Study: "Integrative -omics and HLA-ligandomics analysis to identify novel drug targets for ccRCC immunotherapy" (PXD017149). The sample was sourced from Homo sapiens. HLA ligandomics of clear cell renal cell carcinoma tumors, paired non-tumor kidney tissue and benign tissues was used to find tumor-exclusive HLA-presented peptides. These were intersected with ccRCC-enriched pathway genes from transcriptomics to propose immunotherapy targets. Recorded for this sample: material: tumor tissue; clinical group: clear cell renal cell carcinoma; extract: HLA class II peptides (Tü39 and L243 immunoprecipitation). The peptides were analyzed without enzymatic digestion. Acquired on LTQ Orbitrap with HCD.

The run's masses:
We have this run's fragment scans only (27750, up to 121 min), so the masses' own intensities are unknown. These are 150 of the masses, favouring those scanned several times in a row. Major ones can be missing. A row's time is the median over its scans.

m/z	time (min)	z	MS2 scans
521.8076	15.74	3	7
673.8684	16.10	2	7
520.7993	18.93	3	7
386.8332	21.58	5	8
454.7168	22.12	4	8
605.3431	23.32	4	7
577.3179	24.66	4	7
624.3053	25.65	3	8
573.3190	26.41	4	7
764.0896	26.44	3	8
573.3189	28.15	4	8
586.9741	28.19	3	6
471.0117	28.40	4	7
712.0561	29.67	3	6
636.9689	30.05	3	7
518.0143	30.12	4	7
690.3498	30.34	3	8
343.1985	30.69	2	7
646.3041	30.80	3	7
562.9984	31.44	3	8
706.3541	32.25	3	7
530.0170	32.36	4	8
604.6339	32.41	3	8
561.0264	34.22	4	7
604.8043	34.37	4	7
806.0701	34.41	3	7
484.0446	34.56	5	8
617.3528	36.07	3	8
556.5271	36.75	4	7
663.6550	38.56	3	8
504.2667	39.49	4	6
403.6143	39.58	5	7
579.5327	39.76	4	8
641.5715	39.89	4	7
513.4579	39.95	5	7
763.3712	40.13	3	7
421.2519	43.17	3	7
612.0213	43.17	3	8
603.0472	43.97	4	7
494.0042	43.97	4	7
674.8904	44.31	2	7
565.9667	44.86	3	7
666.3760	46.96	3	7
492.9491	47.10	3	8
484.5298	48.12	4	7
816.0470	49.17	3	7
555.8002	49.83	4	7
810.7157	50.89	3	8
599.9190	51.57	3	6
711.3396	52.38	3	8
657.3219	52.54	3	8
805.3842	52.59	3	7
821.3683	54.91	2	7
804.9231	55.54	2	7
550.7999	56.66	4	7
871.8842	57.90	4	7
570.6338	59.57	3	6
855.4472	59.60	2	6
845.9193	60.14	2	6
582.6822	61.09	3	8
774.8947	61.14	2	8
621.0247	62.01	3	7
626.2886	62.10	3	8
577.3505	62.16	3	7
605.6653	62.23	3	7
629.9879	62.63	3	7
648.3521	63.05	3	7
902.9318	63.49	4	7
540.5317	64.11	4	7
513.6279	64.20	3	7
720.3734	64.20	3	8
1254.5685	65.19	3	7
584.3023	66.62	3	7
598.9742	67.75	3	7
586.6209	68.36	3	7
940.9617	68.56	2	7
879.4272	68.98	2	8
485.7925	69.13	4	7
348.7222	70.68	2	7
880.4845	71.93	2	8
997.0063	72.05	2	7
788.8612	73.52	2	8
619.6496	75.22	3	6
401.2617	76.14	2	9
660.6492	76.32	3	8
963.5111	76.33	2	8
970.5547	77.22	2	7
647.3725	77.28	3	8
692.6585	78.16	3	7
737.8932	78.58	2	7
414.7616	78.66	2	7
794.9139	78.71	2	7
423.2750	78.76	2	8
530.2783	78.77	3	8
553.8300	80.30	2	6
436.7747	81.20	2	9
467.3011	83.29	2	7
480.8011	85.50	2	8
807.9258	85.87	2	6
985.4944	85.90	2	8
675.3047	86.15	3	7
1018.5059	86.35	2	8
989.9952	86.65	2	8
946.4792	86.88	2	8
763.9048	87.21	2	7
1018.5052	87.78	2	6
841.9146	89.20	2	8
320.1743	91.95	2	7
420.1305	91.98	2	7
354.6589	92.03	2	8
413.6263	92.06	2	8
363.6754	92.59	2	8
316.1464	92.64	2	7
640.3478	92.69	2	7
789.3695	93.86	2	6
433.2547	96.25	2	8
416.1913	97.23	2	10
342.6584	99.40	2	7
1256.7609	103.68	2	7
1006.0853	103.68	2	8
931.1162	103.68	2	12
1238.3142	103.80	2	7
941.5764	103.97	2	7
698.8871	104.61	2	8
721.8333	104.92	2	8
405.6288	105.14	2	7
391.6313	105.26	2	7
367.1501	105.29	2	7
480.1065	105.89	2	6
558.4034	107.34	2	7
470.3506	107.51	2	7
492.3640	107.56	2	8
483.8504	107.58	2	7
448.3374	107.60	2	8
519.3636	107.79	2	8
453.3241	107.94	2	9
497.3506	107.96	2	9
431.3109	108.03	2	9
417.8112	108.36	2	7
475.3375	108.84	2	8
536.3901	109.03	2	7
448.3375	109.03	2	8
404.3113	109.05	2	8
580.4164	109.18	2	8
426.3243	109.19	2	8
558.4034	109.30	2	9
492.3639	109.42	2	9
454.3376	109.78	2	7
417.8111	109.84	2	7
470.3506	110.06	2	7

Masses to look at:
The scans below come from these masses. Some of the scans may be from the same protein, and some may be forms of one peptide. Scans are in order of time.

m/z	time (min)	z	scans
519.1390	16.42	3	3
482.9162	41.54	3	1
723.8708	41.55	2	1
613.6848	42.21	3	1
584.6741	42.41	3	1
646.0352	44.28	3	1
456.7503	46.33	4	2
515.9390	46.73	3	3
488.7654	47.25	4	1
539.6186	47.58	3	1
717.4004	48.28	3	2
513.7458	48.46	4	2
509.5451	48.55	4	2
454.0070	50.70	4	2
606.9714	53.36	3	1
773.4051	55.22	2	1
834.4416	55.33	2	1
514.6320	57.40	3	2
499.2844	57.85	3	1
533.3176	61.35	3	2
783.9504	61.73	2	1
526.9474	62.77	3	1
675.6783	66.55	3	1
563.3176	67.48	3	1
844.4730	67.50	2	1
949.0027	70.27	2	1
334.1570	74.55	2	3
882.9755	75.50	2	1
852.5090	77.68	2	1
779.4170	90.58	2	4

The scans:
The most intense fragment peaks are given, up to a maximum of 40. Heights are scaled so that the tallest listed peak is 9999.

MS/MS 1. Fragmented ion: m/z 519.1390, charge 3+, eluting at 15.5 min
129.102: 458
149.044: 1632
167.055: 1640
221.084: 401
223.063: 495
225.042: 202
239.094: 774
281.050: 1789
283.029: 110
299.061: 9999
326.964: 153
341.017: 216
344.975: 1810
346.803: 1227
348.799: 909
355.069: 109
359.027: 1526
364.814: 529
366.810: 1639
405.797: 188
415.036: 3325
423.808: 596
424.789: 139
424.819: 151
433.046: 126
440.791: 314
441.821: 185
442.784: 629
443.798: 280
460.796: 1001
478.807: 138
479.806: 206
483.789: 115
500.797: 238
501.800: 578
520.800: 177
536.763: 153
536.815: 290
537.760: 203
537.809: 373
Interpretation: no reliable match

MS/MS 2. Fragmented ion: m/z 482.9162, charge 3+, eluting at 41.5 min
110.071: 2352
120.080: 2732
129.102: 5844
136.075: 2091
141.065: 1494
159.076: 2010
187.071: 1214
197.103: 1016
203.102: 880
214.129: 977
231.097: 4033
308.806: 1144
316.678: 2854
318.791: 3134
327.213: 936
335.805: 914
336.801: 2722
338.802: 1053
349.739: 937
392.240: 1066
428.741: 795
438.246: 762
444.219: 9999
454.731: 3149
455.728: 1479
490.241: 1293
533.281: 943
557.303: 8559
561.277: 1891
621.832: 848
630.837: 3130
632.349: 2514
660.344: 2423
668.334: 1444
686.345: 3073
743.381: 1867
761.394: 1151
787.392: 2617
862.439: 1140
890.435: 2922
Interpretation: GEFRAVTELGRPD
Conf.: firm
Alternative assignments: nothing close
Fragment matches: {"120.080": "imm. F", "159.076": "a2", "187.071": "b2", "214.129": "GR internal", "231.097": "y2", "327.213": "RAV internal", "444.219": "y4", "490.241": "b4", "533.281": "a5", "557.303": "y5", "561.277": "b5", "621.832": "y11-H2O++", "630.837": "y11++", "632.349": "a6", "660.344": "b6", "668.334": "y6-H2O", "686.345": "y6", "743.381": "b7-H2O", "761.394": "b7", "787.392": "y7", "862.439": "a8", "890.435": "b8"}

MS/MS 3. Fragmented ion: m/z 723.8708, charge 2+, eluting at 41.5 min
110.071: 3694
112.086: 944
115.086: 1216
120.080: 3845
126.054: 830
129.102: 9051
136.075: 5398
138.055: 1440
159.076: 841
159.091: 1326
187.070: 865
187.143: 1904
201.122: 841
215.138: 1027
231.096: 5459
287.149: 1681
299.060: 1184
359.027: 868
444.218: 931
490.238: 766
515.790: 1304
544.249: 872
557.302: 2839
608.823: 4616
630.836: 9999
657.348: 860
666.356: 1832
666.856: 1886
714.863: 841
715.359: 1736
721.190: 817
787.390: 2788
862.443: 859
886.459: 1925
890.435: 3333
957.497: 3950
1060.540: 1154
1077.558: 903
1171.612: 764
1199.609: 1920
Same neutral mass as scan 2, at another charge and at about the same time. Recurring here: that scan's b2, b4, b8, y2, y4, y5, y7 and y11++.
Interpretation: GEFRAVTELGRPD
Conf.: firm
Alternative assignments: nothing close
Fragment matches: {"112.086": "imm. R-NH3", "120.080": "imm. F", "159.076": "a2", "187.070": "b2", "201.122": "VT internal", "231.096": "y2", "444.218": "y4", "490.238": "b4", "544.249": "b5-NH3", "557.302": "y5", "608.823": "b11++", "630.836": "y11++", "657.348": "b12++", "714.863": "parent-H2O++", "715.359": "parent-NH3++", "787.390": "y7", "862.443": "a8", "886.459": "y8", "890.435": "b8", "957.497": "y9", "1060.540": "b10", "1199.609": "b11-NH3"}

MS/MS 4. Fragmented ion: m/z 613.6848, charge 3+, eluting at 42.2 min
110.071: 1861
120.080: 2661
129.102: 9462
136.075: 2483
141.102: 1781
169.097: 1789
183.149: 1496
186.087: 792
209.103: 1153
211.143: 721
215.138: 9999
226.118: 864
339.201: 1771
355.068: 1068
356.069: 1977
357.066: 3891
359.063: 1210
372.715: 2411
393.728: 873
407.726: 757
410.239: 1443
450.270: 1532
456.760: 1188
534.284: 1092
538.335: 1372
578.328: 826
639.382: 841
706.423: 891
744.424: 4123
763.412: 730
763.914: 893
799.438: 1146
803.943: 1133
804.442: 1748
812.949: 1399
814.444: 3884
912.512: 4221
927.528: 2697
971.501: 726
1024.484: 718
Interpretation: KPKDPTFIPAPIQAKTS
Conf.: good
Alternative assignments: nothing close
Fragment matches: {"120.080": "imm. F", "339.201": "PIQ internal", "372.715": "y7++", "407.726": "b7++", "410.239": "APIQ internal", "456.760": "y9++", "534.284": "y5", "538.335": "PIQAK internal", "578.328": "y11-NH3++", "639.382": "PIQAKT internal", "744.424": "y7", "814.444": "b7", "912.512": "y9", "927.528": "b8"}

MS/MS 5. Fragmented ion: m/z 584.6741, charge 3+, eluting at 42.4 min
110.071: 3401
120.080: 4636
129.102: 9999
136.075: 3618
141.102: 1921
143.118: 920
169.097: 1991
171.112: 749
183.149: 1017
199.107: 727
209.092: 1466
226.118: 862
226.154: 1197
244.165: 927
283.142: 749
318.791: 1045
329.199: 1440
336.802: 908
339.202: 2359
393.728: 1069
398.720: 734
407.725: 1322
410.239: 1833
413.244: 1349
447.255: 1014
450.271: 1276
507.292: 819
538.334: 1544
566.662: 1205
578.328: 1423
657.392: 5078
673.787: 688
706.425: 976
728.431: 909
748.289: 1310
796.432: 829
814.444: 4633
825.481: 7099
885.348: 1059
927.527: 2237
Against scan 4, this peptide measures about 87.03 Da lighter. The peaks in common include scan 4's b7, b7++ and b8. Moved by the same mass, divided by the ion's charge: that scan's y5 to 447.255 (y4 here), y7 to 657.392 (y6 here), y7++ to 329.199 (y6++ here), y9 to 825.481 (y8 here), y9++ to 413.244 (y8++ here).
Interpretation: KPKDPTFIPAPIQAKT
Conf.: good
Alternative assignments: nothing close
Fragment matches: {"120.080": "imm. F", "141.102": "PA-CO internal", "169.097": "PA internal", "171.112": "PT-CO internal", "199.107": "PT internal", "226.154": "b2", "329.199": "y6++", "339.202": "PIQ internal", "398.720": "b7-H2O++", "407.725": "b7++", "410.239": "APIQ internal", "413.244": "y8++", "447.255": "y4", "507.292": "PAPIQ internal", "538.334": "PIQAK internal", "578.328": "PAPIQA internal", "657.392": "y6", "728.431": "y7", "796.432": "b7-H2O", "814.444": "b7", "825.481": "y8", "927.527": "b8"}

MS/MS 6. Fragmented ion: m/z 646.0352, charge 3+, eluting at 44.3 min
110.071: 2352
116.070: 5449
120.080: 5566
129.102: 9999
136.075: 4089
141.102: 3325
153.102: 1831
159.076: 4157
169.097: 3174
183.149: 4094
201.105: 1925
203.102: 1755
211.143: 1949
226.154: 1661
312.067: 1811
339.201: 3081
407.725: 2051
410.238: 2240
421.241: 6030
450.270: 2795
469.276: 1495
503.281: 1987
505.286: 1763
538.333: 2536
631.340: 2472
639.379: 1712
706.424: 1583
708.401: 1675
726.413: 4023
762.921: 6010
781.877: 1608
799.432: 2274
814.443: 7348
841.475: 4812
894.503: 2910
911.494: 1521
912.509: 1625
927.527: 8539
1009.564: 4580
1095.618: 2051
Against scan 4, this peptide measures about 97.05 Da heavier. Recurring here: that scan's b7, b7++ and b8. Moved by the same mass, divided by the ion's charge: that scan's y5 to 631.340 (y6 here), y7 to 841.475 (y8 here), y7++ to 421.241 (y8++ here), y9 to 1009.564 (y10 here), y9++ to 505.286 (y10++ here).
Interpretation: KPKDPTFIPAPIQAKTSP
Conf.: firm
Alternative assignments: nothing close
Fragment matches: {"116.070": "y1", "120.080": "imm. F", "141.102": "PA-CO internal", "169.097": "PA internal", "183.149": "IP-CO internal", "203.102": "y2", "211.143": "IP internal", "226.154": "b2", "339.201": "PIQ internal", "407.725": "b7++", "410.238": "APIQ internal", "421.241": "y8++", "469.276": "b4", "503.281": "y5", "505.286": "y10++", "538.333": "PIQAK internal", "631.340": "y6", "639.379": "PIQAKT internal", "708.401": "b13-H2O++", "726.413": "y7-H2O", "814.443": "b7", "841.475": "y8", "894.503": "y9-H2O", "912.509": "y9", "927.527": "b8", "1009.564": "y10", "1095.618": "b10"}

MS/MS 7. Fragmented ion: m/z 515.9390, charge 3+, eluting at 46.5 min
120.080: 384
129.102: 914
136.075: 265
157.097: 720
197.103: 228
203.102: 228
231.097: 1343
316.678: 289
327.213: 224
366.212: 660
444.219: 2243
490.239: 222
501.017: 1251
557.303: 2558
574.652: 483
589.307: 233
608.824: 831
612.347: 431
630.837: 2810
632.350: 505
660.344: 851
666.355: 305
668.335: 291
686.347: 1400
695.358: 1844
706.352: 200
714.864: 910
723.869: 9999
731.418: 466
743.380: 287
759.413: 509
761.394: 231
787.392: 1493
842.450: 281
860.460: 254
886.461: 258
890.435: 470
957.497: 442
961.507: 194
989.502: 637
Against scan 3, this peptide measures about 99.07 Da heavier. The peaks in common include scan 3's y2, y4, y5, y7, y8, y9 and y11++. Shifted by that mass: scan 3's b4 to 589.307 (b5 here), b8 to 989.502 (b9 here).
Interpretation: VGEFRAVTELGRPD
Conf.: firm
Alternative assignments: nothing close
Fragment matches: {"120.080": "imm. F", "129.102": "a2", "157.097": "b2", "231.097": "y2", "327.213": "RAV internal", "444.219": "y4", "490.239": "GEFR internal", "557.303": "y5", "589.307": "b5", "630.837": "y11++", "632.350": "a6", "660.344": "b6", "668.335": "y6-H2O", "686.347": "y6", "695.358": "y12++", "714.864": "y13-H2O++", "723.869": "y13++", "731.418": "a7", "759.413": "b7", "787.392": "y7", "842.450": "b8-H2O", "860.460": "b8", "886.461": "y8", "957.497": "y9", "961.507": "a9", "989.502": "b9"}

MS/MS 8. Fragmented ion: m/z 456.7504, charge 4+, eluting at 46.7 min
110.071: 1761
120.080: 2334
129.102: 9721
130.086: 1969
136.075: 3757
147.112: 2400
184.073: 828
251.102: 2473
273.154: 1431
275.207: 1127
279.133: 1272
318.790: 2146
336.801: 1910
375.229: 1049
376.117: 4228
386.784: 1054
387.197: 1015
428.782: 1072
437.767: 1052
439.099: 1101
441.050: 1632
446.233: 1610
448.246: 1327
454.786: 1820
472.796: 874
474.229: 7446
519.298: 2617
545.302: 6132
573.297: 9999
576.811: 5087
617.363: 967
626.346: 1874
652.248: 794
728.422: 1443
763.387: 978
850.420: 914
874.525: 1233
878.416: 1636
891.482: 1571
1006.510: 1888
Interpretation: TRESVVDYCNRLLKK
Conf.: firm
Alternative assignments: nothing close
Fragment matches: {"129.102": "y1-H2O", "130.086": "y1-NH3", "136.075": "imm. Y", "147.112": "y1", "275.207": "y2", "387.197": "b3", "437.767": "y7++", "446.233": "a4", "474.229": "b4", "519.298": "y8++", "545.302": "a5", "573.297": "b5", "576.811": "y9++", "626.346": "y10++", "874.525": "y7"}

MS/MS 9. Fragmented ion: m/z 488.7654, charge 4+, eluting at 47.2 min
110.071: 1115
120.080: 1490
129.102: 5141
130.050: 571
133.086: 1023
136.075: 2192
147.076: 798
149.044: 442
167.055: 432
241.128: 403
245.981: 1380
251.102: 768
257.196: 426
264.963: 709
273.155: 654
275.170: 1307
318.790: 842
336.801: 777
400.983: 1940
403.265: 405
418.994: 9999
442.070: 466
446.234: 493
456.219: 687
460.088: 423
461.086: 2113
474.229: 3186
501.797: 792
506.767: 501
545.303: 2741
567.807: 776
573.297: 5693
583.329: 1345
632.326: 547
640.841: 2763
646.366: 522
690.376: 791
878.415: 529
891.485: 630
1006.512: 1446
Relative to scan 8, the neutral mass is about 128.06 Da heavier. Recurring here: that scan's b4 and b5. Shifted by that mass, divided by the ion's charge: that scan's y1 to 275.170 (y2 here), y2 to 403.265 (y3 here), y7++ to 501.797 (y8++ here), y8++ to 583.329 (y9++ here), y9++ to 640.841 (y10++ here).
Interpretation: TRESVVDYCNRLLKKQ
Conf.: firm
Alternative assignments: nothing close
Fragment matches: {"130.050": "y1-NH3", "136.075": "imm. Y", "147.076": "y1", "241.128": "b2-NH3", "275.170": "y2", "403.265": "y3", "446.234": "a4", "456.219": "b4-H2O", "474.229": "b4", "501.797": "y8++", "545.303": "a5", "573.297": "b5", "583.329": "y9++", "632.326": "y10-NH3++", "640.841": "y10++", "690.376": "y11++"}

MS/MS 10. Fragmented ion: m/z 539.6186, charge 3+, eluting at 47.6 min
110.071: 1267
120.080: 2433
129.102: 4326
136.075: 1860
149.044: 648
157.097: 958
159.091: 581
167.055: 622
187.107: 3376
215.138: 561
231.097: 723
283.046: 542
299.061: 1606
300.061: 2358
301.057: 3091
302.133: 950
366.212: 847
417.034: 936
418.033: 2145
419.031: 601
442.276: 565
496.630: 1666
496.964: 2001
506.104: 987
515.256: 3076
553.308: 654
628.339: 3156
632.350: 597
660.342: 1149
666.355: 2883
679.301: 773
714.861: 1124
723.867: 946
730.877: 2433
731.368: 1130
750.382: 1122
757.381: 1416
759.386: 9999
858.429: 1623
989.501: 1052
Compared with scan 7, the neutral mass is about 71.04 Da heavier. Recurring here: that scan's b2, b6 and b9. Shifted by that mass: that scan's y2 to 302.133 (y3 here), y4 to 515.256 (y5 here), y5 to 628.339 (y6 here), y6 to 757.381 (y7 here), y7 to 858.429 (y8 here).
Interpretation: VGEFRAVTELGRPDA
Conf.: firm
Alternative assignments: nothing close
Fragment matches: {"120.080": "imm. F", "129.102": "a2", "157.097": "b2", "231.097": "TE internal", "302.133": "y3", "515.256": "y5", "628.339": "y6", "632.350": "a6", "660.342": "b6", "666.355": "y12++", "730.877": "y13++", "750.382": "y14-H2O++", "757.381": "y7", "759.386": "y14++", "858.429": "y8", "989.501": "b9"}

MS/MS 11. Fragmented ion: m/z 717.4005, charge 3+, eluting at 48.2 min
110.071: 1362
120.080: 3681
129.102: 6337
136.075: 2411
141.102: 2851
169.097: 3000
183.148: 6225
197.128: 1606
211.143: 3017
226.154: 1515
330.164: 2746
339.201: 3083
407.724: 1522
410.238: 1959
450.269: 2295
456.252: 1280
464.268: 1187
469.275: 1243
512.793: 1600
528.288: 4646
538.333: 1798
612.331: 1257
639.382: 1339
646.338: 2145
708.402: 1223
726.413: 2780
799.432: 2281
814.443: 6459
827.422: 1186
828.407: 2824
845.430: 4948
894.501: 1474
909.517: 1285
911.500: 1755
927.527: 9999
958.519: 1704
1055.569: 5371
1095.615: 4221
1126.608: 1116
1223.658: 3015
Compared with scan 6, this peptide measures about 214.10 Da heavier. Shared peaks include scan 6's b2, b4, b7, b7++, b8 and b10. Shifted by that mass, divided by the ion's charge: that scan's y1 to 330.164 (y3 here), y6 to 845.430 (y8 here), y8 to 1055.569 (y10 here), y8++ to 528.288 (y10++ here), y9 to 1126.608 (y11 here).
Interpretation: KPKDPTFIPAPIQAKTSPVD
Conf.: firm
Alternative assignments: nothing close
Fragment matches: {"120.080": "imm. F", "141.102": "PA-CO internal", "169.097": "PA internal", "183.148": "IP-CO internal", "197.128": "PV internal", "211.143": "IP internal", "226.154": "b2", "330.164": "y3", "339.201": "PIQ internal", "407.724": "b7++", "410.238": "APIQ internal", "464.268": "b8++", "469.275": "b4", "512.793": "b9++", "528.288": "y10++", "538.333": "PIQAK internal", "612.331": "y12++", "639.382": "PIQAKT internal", "646.338": "y6", "708.402": "b13-H2O++", "814.443": "b7", "827.422": "y8-H2O", "828.407": "y8-NH3", "845.430": "y8", "909.517": "b8-H2O", "927.527": "b8", "958.519": "y9", "1055.569": "y10", "1095.615": "b10", "1126.608": "y11", "1223.658": "y12"}

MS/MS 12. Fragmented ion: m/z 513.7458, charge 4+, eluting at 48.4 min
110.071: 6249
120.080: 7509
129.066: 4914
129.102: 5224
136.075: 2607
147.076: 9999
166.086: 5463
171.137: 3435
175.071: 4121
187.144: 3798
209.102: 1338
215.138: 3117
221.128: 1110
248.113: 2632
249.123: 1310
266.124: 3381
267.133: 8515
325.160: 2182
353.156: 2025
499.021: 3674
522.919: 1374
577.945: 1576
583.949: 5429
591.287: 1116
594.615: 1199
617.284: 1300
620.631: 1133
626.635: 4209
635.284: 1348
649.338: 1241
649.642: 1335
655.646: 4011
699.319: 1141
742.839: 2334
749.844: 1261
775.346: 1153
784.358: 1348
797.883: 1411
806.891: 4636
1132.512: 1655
Interpretation: SSGAHGEEGSARMWKTLTF
Conf.: good
Alternative assignments: nothing close
Fragment matches: {"110.071": "imm. H", "120.080": "imm. F", "129.066": "GA internal", "147.076": "a2", "166.086": "y1", "175.071": "b2", "187.144": "TL-CO internal", "209.102": "AH internal", "215.138": "TL internal", "249.123": "y2-H2O", "266.124": "GAH internal", "267.133": "y2", "353.156": "SGAH internal", "583.949": "y15+++", "626.635": "y17+++", "649.338": "y11++", "655.646": "y18+++", "797.883": "y14-H2O++", "806.891": "y14++"}

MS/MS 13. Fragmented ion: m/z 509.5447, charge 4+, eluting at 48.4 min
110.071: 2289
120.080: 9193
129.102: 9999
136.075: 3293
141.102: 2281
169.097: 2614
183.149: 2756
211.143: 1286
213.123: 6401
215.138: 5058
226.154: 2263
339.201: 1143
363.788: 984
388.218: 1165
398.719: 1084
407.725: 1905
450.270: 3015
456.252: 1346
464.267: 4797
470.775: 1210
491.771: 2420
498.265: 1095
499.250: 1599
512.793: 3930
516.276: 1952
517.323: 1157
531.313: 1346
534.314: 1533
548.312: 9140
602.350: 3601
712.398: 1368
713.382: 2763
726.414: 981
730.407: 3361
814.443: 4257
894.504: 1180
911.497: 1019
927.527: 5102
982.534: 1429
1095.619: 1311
Compared with scan 6, this peptide measures about 99.07 Da heavier. Recurring here: scan 6's b2, b7, b7++, b8 and b10. Moved by the same mass, divided by the ion's charge: that scan's y1 to 215.138 (y2 here), y5 to 602.350 (y6 here), y6 to 730.407 (y7 here), y8++ to 470.775 (y9++ here).
Interpretation: KPKDPTFIPAPIQAKTSPV
Conf.: firm
Alternative assignments: nothing close
Fragment matches: {"120.080": "imm. F", "141.102": "PA-CO internal", "169.097": "PA internal", "183.149": "IP-CO internal", "211.143": "IP internal", "215.138": "y2", "226.154": "b2", "339.201": "PIQ internal", "388.218": "AKTS internal", "398.719": "b7-H2O++", "407.725": "b7++", "464.267": "b8++", "470.775": "y9++", "512.793": "b9++", "531.313": "y5", "548.312": "b10++", "602.350": "y6", "712.398": "y7-H2O", "713.382": "y7-NH3", "726.414": "y14-H2O++", "730.407": "y7", "814.443": "b7", "927.527": "b8", "1095.619": "b10"}

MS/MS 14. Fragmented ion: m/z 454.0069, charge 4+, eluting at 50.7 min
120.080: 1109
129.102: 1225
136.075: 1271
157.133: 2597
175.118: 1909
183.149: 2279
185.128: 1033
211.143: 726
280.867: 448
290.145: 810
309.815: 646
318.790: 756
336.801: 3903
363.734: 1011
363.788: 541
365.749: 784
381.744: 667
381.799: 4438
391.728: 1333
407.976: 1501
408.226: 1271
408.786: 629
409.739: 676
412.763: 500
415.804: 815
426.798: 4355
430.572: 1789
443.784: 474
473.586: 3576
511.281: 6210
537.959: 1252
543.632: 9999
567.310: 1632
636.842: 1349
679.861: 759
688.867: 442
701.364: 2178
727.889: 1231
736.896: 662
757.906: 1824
Interpretation: LAPLEGARFALVREDR
Conf.: good
Alternative assignments: nothing close
Fragment matches: {"120.080": "imm. F", "157.133": "a2", "175.118": "y1", "183.149": "PL-CO internal", "185.128": "b2", "211.143": "PL internal", "290.145": "y2", "407.976": "y14++++", "408.226": "y14++++ iso1", "430.572": "y11+++", "473.586": "y12+++", "511.281": "y13+++", "543.632": "y14+++", "567.310": "y15+++", "636.842": "y11-NH3++", "701.364": "y12-NH3++", "757.906": "y13-NH3++"}

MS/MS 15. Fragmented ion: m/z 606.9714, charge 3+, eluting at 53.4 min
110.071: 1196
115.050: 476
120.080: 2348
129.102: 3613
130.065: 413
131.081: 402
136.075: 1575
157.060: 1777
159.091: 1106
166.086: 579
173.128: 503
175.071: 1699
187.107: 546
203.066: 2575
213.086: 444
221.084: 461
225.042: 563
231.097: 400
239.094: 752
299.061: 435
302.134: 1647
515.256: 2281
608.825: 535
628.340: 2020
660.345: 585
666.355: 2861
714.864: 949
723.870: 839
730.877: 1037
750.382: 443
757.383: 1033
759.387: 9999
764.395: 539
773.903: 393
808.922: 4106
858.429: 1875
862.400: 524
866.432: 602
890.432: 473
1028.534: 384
Against scan 10, this peptide measures about 202.06 Da heavier. The peaks in common include scan 10's y5, y6, y7, y8, y12++ and y13++. Shifted by that mass: scan 10's b6 to 862.400 (b8 here).
Interpretation: SDVGEFRAVTELGRPDA
Conf.: firm
Alternative assignments: nothing close
Fragment matches: {"120.080": "imm. F", "175.071": "a2", "203.066": "b2", "213.086": "PD internal", "231.097": "TE internal", "302.134": "b3", "515.256": "y5", "628.340": "y6", "666.355": "y12++", "730.877": "y13++", "750.382": "b14-H2O++", "757.383": "y7", "759.387": "b14++", "808.922": "y15++", "858.429": "y8", "862.400": "b8", "866.432": "y16++", "1028.534": "y10"}

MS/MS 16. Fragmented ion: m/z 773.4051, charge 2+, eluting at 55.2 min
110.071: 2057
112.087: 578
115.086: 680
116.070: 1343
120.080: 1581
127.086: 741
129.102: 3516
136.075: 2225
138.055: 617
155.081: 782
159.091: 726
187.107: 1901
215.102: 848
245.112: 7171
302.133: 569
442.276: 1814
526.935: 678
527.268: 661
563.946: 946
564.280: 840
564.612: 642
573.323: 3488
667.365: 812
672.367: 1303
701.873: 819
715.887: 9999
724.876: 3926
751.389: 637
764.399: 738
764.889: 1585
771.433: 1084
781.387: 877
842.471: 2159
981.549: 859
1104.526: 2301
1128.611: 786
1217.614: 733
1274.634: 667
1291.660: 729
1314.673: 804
Interpretation: DVGEFRAVTELGRP
Conf.: firm
Alternative assignments: nothing close
Fragment matches: {"112.087": "imm. R-NH3", "116.070": "y1", "120.080": "imm. F", "187.107": "a2", "215.102": "b2", "442.276": "y4", "573.323": "y10++", "672.367": "y6", "764.399": "parent-H2O++", "764.889": "parent-NH3++", "771.433": "y7", "842.471": "y8", "981.549": "y9-NH3", "1104.526": "b10", "1128.611": "y10-NH3", "1217.614": "b11", "1274.634": "b12", "1314.673": "y12-NH3"}

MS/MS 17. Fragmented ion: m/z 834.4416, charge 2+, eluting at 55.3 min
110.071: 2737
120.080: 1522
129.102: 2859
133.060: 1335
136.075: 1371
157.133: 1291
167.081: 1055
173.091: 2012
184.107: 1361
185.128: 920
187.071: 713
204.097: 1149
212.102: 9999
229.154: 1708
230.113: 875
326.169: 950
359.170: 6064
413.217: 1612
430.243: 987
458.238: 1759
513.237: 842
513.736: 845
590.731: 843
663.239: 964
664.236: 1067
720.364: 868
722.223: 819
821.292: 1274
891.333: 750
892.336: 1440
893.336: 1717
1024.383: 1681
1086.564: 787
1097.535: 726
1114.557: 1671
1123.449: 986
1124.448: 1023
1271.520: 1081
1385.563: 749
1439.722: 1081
Interpretation: SAALEYVRSHPLDPI
Conf.: tentative
Alternative assignments: nothing close
Fragment matches: {"110.071": "imm. H", "136.075": "imm. Y", "212.102": "b3-H2O", "229.154": "y2", "230.113": "b3", "326.169": "y3-H2O", "720.364": "b13++", "1086.564": "a10", "1097.535": "b10-NH3", "1114.557": "b10", "1439.722": "b13"}

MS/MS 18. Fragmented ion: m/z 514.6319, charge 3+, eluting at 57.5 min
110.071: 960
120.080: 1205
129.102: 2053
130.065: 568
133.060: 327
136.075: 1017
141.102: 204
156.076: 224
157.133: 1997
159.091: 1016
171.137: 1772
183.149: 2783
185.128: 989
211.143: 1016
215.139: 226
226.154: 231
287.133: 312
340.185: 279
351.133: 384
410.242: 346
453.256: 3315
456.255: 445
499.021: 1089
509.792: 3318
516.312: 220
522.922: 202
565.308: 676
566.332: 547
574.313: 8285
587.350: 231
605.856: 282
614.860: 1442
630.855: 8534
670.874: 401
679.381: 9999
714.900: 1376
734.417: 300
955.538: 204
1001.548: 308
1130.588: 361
Interpretation: LAPLEGARFALVRE
Conf.: firm
Alternative assignments: nothing close
Fragment matches: {"120.080": "imm. F", "157.133": "a2", "183.149": "PL-CO internal", "185.128": "b2", "211.143": "PL internal", "287.133": "y2-NH3", "340.185": "PLE internal", "453.256": "y12+++", "509.792": "y9++", "516.312": "y4", "565.308": "y10-H2O++", "574.313": "y10++", "587.350": "y5", "630.855": "y11++", "670.874": "y12-NH3++", "679.381": "y12++", "714.900": "y13++", "734.417": "y6", "955.538": "b9", "1001.548": "y9-NH3", "1130.588": "y10-NH3"}

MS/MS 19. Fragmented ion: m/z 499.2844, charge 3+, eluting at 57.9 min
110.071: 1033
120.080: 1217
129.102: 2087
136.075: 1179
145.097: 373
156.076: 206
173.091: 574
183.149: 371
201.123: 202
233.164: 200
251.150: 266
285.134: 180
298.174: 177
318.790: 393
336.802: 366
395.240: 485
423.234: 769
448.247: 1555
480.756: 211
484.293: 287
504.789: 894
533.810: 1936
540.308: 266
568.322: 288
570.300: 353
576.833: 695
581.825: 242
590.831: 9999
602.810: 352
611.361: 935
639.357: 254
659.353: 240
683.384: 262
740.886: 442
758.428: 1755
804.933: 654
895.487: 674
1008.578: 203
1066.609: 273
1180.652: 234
Interpretation: TALHFLGRVANPLS
Conf.: firm
Alternative assignments: nothing close
Fragment matches: {"110.071": "imm. H", "120.080": "imm. F", "145.097": "a2", "173.091": "b2", "201.123": "y2-H2O", "251.150": "LH internal", "285.134": "HF internal", "298.174": "y3-H2O", "395.240": "a4", "423.234": "b4", "533.810": "b10++", "570.300": "b5", "581.825": "b11-H2O++", "590.831": "b11++", "639.357": "b12++", "683.384": "b6", "1066.609": "b10", "1180.652": "b11"}

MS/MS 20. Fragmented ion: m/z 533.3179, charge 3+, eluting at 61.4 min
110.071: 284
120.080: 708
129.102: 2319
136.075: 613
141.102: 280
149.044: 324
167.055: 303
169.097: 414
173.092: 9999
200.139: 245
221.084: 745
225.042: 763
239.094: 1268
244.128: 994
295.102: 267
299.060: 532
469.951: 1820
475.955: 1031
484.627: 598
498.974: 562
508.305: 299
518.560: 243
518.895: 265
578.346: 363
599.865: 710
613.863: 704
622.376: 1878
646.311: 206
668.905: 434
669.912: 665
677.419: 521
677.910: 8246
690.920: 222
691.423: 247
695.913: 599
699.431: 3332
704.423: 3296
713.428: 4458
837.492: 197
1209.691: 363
Interpretation: (ac)-SSLIRRVISTAKAPG
Conf.: good
Alternative assignments: nothing close
Fragment matches: {"141.102": "AP-CO internal", "169.097": "AP internal", "173.092": "y2", "200.139": "AK internal", "244.128": "y3", "578.346": "b10++", "613.863": "b11++", "668.905": "b12-H2O++", "677.910": "b12++", "704.423": "b13-H2O++", "713.428": "b13++", "837.492": "b7-NH3", "1209.691": "b11-NH3"}

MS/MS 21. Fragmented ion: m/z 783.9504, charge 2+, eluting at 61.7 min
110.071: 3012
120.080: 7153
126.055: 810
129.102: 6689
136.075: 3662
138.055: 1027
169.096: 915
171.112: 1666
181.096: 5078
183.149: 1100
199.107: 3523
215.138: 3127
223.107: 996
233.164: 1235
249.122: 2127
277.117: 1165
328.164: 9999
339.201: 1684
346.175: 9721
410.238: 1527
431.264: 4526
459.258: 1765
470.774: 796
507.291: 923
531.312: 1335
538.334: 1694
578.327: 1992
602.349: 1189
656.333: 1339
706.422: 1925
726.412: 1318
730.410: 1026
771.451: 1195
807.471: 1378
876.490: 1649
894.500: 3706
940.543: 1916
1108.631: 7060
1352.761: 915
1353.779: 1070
Compared with scan 13, this peptide measures about 468.26 Da lighter. Shared peaks include scan 13's y2, y5, y6, y7 and y9++. Moved by the same mass: that scan's b7 to 346.175 (b3 here), b8 to 459.258 (b4 here).
Interpretation: PTFIPAPIQAKTSPV
Conf.: firm
Alternative assignments: nothing close
Fragment matches: {"120.080": "imm. F", "169.096": "PA internal", "171.112": "a2", "181.096": "b2-H2O", "199.107": "b2", "215.138": "y2", "249.122": "TF internal", "328.164": "b3-H2O", "339.201": "PIQ internal", "346.175": "b3", "410.238": "APIQ internal", "431.264": "a4", "459.258": "b4", "470.774": "y9++", "507.291": "PAPIQ internal", "531.312": "y5", "538.334": "PIQAK internal", "578.327": "PAPIQA internal", "602.349": "y6", "726.412": "y14-H2O++", "730.410": "y7", "940.543": "y9", "1108.631": "y11", "1352.761": "b13"}

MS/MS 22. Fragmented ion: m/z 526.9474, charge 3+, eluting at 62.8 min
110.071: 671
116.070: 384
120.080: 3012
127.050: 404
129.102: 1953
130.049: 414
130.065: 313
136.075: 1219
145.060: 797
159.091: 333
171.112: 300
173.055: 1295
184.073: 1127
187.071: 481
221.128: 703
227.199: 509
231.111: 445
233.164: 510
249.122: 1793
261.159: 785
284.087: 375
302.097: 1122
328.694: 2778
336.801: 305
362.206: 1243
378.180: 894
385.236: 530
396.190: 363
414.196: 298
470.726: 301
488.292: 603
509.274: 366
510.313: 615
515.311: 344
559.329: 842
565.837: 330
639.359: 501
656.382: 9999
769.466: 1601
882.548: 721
Interpretation: DGEFTFLLPAGRKQ
Conf.: firm
Alternative assignments: nothing close
Fragment matches: {"120.080": "imm. F", "130.049": "y1-NH3", "145.060": "a2", "173.055": "b2", "187.071": "GE internal", "221.128": "FT-CO internal", "231.111": "FT-H2O internal", "233.164": "FL-CO internal", "249.122": "FT internal", "261.159": "FL internal", "284.087": "b3-H2O", "302.097": "b3", "328.694": "y6++", "362.206": "TFL internal", "378.180": "FTF-H2O internal", "385.236": "y7++", "396.190": "FTF internal", "488.292": "y4", "509.274": "FTFL internal", "510.313": "PAGRK internal", "515.311": "y9++", "559.329": "y5", "565.837": "y10++", "656.382": "y6", "769.466": "y7", "882.548": "y8"}

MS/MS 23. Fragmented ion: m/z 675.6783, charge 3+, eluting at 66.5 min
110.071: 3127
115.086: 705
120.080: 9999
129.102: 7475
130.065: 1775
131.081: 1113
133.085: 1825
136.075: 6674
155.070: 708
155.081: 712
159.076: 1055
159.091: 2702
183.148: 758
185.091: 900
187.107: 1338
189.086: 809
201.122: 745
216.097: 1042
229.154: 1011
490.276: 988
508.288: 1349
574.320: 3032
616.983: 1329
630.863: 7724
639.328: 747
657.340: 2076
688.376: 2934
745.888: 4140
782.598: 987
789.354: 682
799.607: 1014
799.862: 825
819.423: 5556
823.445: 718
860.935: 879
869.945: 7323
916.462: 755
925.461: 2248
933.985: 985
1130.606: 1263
Interpretation: ASQTFDDLPARFGYRLPA
Conf.: firm
Alternative assignments: nothing close
Fragment matches: {"120.080": "imm. F", "131.081": "a2", "136.075": "imm. Y", "159.076": "b2", "187.107": "y2", "216.097": "SQ internal", "490.276": "y8++", "574.320": "y10++", "630.863": "y11++", "688.376": "y12++", "745.888": "y13++", "819.423": "y14++", "823.445": "y7", "860.935": "y15-H2O++", "869.945": "y15++", "925.461": "y16-NH3++", "1130.606": "y10-NH3"}

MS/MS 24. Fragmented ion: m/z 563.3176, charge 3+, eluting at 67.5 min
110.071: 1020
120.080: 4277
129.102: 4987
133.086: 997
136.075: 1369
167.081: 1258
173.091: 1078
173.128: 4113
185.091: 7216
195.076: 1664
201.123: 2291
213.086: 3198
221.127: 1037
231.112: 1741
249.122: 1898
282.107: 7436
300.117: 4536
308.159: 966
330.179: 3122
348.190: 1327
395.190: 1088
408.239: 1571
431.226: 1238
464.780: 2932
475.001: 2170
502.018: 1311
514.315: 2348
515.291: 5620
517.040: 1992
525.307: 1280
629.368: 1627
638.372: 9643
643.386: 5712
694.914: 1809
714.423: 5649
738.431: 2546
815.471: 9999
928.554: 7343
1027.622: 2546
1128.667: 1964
Interpretation: DPSIFTVLTAKSVRPG
Conf.: firm
Alternative assignments: nothing close
Fragment matches: {"120.080": "imm. F", "173.091": "y2", "173.128": "SI-CO internal", "185.091": "a2", "195.076": "b2-H2O", "201.123": "SI internal", "213.086": "b2", "221.127": "FT-CO internal", "231.112": "FT-H2O internal", "249.122": "FT internal", "282.107": "b3-H2O", "300.117": "b3", "330.179": "SIF-H2O internal", "348.190": "SIF internal", "395.190": "b4-H2O", "408.239": "y8++", "464.780": "y9++", "514.315": "y10++", "515.291": "y5", "629.368": "y12-H2O++", "638.372": "y12++", "643.386": "y6", "694.914": "y13++", "714.423": "y7", "738.431": "y14++", "815.471": "y8", "928.554": "y9", "1027.622": "y10", "1128.667": "y11"}

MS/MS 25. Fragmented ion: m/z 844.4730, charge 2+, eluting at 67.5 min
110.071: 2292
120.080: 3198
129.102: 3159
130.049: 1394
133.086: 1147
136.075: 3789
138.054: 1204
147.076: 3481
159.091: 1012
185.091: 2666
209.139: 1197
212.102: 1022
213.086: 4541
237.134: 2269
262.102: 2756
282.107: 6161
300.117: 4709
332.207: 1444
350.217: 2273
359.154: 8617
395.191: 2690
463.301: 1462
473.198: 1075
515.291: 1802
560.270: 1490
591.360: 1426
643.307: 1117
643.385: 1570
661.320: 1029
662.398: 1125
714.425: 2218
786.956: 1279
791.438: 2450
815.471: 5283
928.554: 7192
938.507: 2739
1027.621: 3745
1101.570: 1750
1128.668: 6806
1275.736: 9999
Same neutral mass as scan 24, in a different charge state and at about the same time. Shared peaks include scan 24's b3, y5, y6, y7, y8, y9, y10 and y11.
Interpretation: DPSIFTVLTAKSVRPG
Conf.: firm
Alternative assignments: nothing close
Fragment matches: {"120.080": "imm. F", "185.091": "a2", "213.086": "b2", "282.107": "b3-H2O", "300.117": "b3", "395.191": "b4-H2O", "515.291": "y5", "560.270": "b5", "643.307": "b6-H2O", "643.385": "y6", "661.320": "b6", "714.425": "y7", "786.956": "y15++", "815.471": "y8", "928.554": "y9", "1027.621": "y10", "1128.668": "y11", "1275.736": "y12"}
Probably mixed in: HVIIQAEFYLNPDQ/2 at m/z 843.93, with y1 147.076, b2 237.134, y2 262.102, b3 350.217, y3 359.154, b4 463.301, y4 473.198, b5 591.360, b6 662.398, b7 791.438, b8 938.507, b9 1101.570

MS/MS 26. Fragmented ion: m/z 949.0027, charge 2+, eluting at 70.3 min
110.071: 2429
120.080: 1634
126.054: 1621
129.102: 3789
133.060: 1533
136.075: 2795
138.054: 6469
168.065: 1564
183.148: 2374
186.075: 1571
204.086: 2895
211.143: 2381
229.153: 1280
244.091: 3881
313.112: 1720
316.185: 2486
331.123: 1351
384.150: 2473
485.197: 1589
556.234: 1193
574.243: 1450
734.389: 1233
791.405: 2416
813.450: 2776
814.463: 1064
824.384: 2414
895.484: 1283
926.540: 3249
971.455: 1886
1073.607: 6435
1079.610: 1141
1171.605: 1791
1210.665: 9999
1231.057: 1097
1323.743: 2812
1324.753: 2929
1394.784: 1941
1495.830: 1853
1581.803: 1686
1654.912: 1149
Against scan 19, this peptide measures about 401.16 Da heavier. Moved by the same mass, divided by the ion's charge: that scan's b2 to 574.243 (b6 here), b4 to 824.384 (b8 here), b5 to 971.455 (b9 here), b10++ to 734.389 (b14++ here), b11 to 1581.803 (b15 here).
Interpretation: DQSATALHFLGRVANPLS
Conf.: firm
Alternative assignments: nothing close
Fragment matches: {"110.071": "imm. H", "120.080": "imm. F", "183.148": "PL-CO internal", "211.143": "PL internal", "244.091": "b2", "313.112": "b3-H2O", "316.185": "y3", "331.123": "b3", "384.150": "b4-H2O", "485.197": "b5-H2O", "556.234": "b6-H2O", "574.243": "b6", "734.389": "b14++", "791.405": "b15++", "813.450": "y8", "824.384": "b8", "926.540": "y9", "971.455": "b9", "1073.607": "y10", "1210.665": "y11", "1323.743": "y12", "1324.753": "y12 iso1", "1394.784": "y13", "1495.830": "y14", "1581.803": "b15"}

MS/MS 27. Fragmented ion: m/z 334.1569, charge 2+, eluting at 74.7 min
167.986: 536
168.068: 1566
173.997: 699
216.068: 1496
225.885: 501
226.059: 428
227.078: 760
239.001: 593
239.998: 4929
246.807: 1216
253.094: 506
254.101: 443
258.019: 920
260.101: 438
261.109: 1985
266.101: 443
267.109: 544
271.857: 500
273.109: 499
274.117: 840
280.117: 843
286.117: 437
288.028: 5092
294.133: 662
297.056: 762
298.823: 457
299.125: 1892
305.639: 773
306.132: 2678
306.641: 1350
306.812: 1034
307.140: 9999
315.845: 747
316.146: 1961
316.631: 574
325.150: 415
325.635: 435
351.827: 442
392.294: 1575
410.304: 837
Interpretation: no reliable match

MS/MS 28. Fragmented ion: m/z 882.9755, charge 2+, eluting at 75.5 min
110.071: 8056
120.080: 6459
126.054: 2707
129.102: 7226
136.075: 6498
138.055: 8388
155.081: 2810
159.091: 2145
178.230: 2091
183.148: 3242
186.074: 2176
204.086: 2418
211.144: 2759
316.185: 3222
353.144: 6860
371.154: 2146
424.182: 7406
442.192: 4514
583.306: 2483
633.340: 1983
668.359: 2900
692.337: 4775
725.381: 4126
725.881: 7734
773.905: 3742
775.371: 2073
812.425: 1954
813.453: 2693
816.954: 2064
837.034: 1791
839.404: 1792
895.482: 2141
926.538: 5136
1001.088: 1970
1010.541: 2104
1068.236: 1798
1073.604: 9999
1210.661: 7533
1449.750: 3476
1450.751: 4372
Compared with scan 26, the neutral mass is about 132.05 Da lighter. Shared peaks include that scan's y3, y8, y9, y10 and y11. Shifted by that mass, divided by the ion's charge: that scan's b6 to 442.192 (b5 here), b8 to 692.337 (b7 here), b9 to 839.404 (b8 here), b14++ to 668.359 (b13++ here), b15 to 1449.750 (b14 here).
Interpretation: (pyro)-QSATALHFLGRVANPLS
Conf.: firm
Alternative assignments: nothing close
Fragment matches: {"110.071": "imm. H", "120.080": "imm. F", "183.148": "PL-CO internal", "211.144": "PL internal", "316.185": "y3", "353.144": "b4-H2O", "371.154": "b4", "424.182": "b5-H2O", "442.192": "b5", "583.306": "b11++", "668.359": "b13++", "692.337": "b7", "725.381": "b14++", "773.905": "b15++", "813.453": "y8", "839.404": "b8", "926.538": "y9", "1073.604": "y10", "1210.661": "y11", "1449.750": "b14", "1450.751": "b14 iso1"}

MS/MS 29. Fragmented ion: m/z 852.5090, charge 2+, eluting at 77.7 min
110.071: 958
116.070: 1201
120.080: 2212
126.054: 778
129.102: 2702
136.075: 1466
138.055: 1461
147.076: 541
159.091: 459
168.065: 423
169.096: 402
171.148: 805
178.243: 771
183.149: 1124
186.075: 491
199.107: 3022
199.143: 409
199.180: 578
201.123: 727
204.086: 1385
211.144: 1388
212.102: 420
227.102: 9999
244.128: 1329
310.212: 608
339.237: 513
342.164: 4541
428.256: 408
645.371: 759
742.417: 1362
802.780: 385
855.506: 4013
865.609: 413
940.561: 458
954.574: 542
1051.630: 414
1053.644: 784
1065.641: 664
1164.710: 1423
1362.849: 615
Interpretation: VVPLKGQAFLPLVPEP
Conf.: good
Alternative assignments: nothing close
Fragment matches: {"116.070": "y1", "120.080": "imm. F", "171.148": "a2", "199.143": "b2", "227.102": "y2-H2O", "310.212": "VPL internal", "339.237": "PLK internal", "342.164": "y3", "940.561": "b9", "1053.644": "b10", "1362.849": "b13"}

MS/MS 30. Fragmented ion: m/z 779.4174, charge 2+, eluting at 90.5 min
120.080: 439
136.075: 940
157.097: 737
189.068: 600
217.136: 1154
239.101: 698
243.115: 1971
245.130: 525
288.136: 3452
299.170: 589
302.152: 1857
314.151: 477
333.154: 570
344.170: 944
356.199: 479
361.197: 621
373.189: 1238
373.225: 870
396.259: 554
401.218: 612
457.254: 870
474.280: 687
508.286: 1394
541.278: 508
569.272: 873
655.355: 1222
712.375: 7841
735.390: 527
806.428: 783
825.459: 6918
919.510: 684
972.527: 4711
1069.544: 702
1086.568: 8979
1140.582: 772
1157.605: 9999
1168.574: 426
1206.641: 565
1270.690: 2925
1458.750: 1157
Interpretation: VGMLANFLGFRIYG
Conf.: firm
Alternative assignments: nothing close
Fragment matches: {"120.080": "imm. F", "136.075": "imm. Y", "157.097": "b2", "189.068": "GM internal", "217.136": "ML-CO internal", "239.101": "y2", "245.130": "ML internal", "288.136": "b3", "299.170": "LAN internal", "302.152": "GML internal", "333.154": "ANF internal", "361.197": "GFR internal", "373.189": "GMLA internal", "373.225": "a4", "401.218": "b4", "474.280": "LGFR internal", "508.286": "y4", "569.272": "b6-NH3", "655.355": "y5", "712.375": "y6", "825.459": "y7", "972.527": "y8", "1069.544": "y9-NH3", "1086.568": "y9", "1140.582": "y10-NH3", "1157.605": "y10", "1206.641": "b11", "1270.690": "y11", "1458.750": "y13"}

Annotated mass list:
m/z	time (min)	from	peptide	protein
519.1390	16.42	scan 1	not assigned	-
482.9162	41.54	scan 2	GEFRAVTELGRPD	HLA-DRB1
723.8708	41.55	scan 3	GEFRAVTELGRPD	HLA-DRB1
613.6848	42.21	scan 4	KPKDPTFIPAPIQAKTS	AGT
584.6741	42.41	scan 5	KPKDPTFIPAPIQAKT	AGT
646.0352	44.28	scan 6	KPKDPTFIPAPIQAKTSP	AGT
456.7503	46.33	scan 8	TRESVVDYCNRLLKK	SEC62
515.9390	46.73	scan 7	VGEFRAVTELGRPD	HLA-DRB1
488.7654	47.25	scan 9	TRESVVDYCNRLLKKQ	SEC62
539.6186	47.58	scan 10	VGEFRAVTELGRPDA	HLA-DRB1
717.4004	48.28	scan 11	KPKDPTFIPAPIQAKTSPVD	AGT
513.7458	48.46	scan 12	SSGAHGEEGSARMWKTLTF	COX6A1
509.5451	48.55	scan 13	KPKDPTFIPAPIQAKTSPV	AGT
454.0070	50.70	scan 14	LAPLEGARFALVREDR	A1BG
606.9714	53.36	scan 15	SDVGEFRAVTELGRPDA	HLA-DRB1
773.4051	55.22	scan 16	DVGEFRAVTELGRP	HLA-DRB1 (or a close relative)
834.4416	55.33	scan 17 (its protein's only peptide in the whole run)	SAALEYVRSHPLDPI (uncertain)	QARS1, if the peptide is right (rests on one peptide)
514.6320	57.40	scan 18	LAPLEGARFALVRE	A1BG
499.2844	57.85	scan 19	TALHFLGRVANPLS	AGT
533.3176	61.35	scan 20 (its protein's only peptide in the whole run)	(ac)-SSLIRRVISTAKAPG	RIDA (rests on one peptide)
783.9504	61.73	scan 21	PTFIPAPIQAKTSPV	AGT
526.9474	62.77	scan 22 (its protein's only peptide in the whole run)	DGEFTFLLPAGRKQ	TMED1 (rests on one peptide)
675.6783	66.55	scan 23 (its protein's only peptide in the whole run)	ASQTFDDLPARFGYRLPA	RNF13 (rests on one peptide)
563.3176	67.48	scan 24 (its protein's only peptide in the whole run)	DPSIFTVLTAKSVRPG	HGD (rests on one peptide)
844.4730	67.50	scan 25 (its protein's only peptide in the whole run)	DPSIFTVLTAKSVRPG	HGD (rests on one peptide)
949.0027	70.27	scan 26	DQSATALHFLGRVANPLS	AGT
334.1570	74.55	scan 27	not assigned	-
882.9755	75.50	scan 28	(pyro)-QSATALHFLGRVANPLS	AGT
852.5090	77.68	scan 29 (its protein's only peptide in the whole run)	VVPLKGQAFLPLVPEP	ATP13A2 (rests on one peptide)
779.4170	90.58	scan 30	VGMLANFLGFRIYG	AGT

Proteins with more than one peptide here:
- Scans 2, 3, 7, 10, 15 and 16: 5 peptides of HLA class II histocompatibility antigen, DRB1 beta chain (HLA-DRB1, P01911). These scans cover residues 71-87 of its 266 residues. 1 of the peptides could also come from a close relative.
- Scans 4, 5, 6, 11, 13, 19, 21, 26, 28 and 30: 10 peptides of Angiotensinogen (AGT, P01019). These scans cover residues 52-71, 97-110 and 457-474 of its 476 residues.
- Scans 8 and 9: 2 peptides of Translocation protein SEC62 (SEC62, Q99442). These scans cover residues 74-89 of its 399 residues.
- Scans 14 and 18: 2 peptides of Alpha-1B-glycoprotein (A1BG, P04217). These scans cover residues 326-341 of its 495 residues.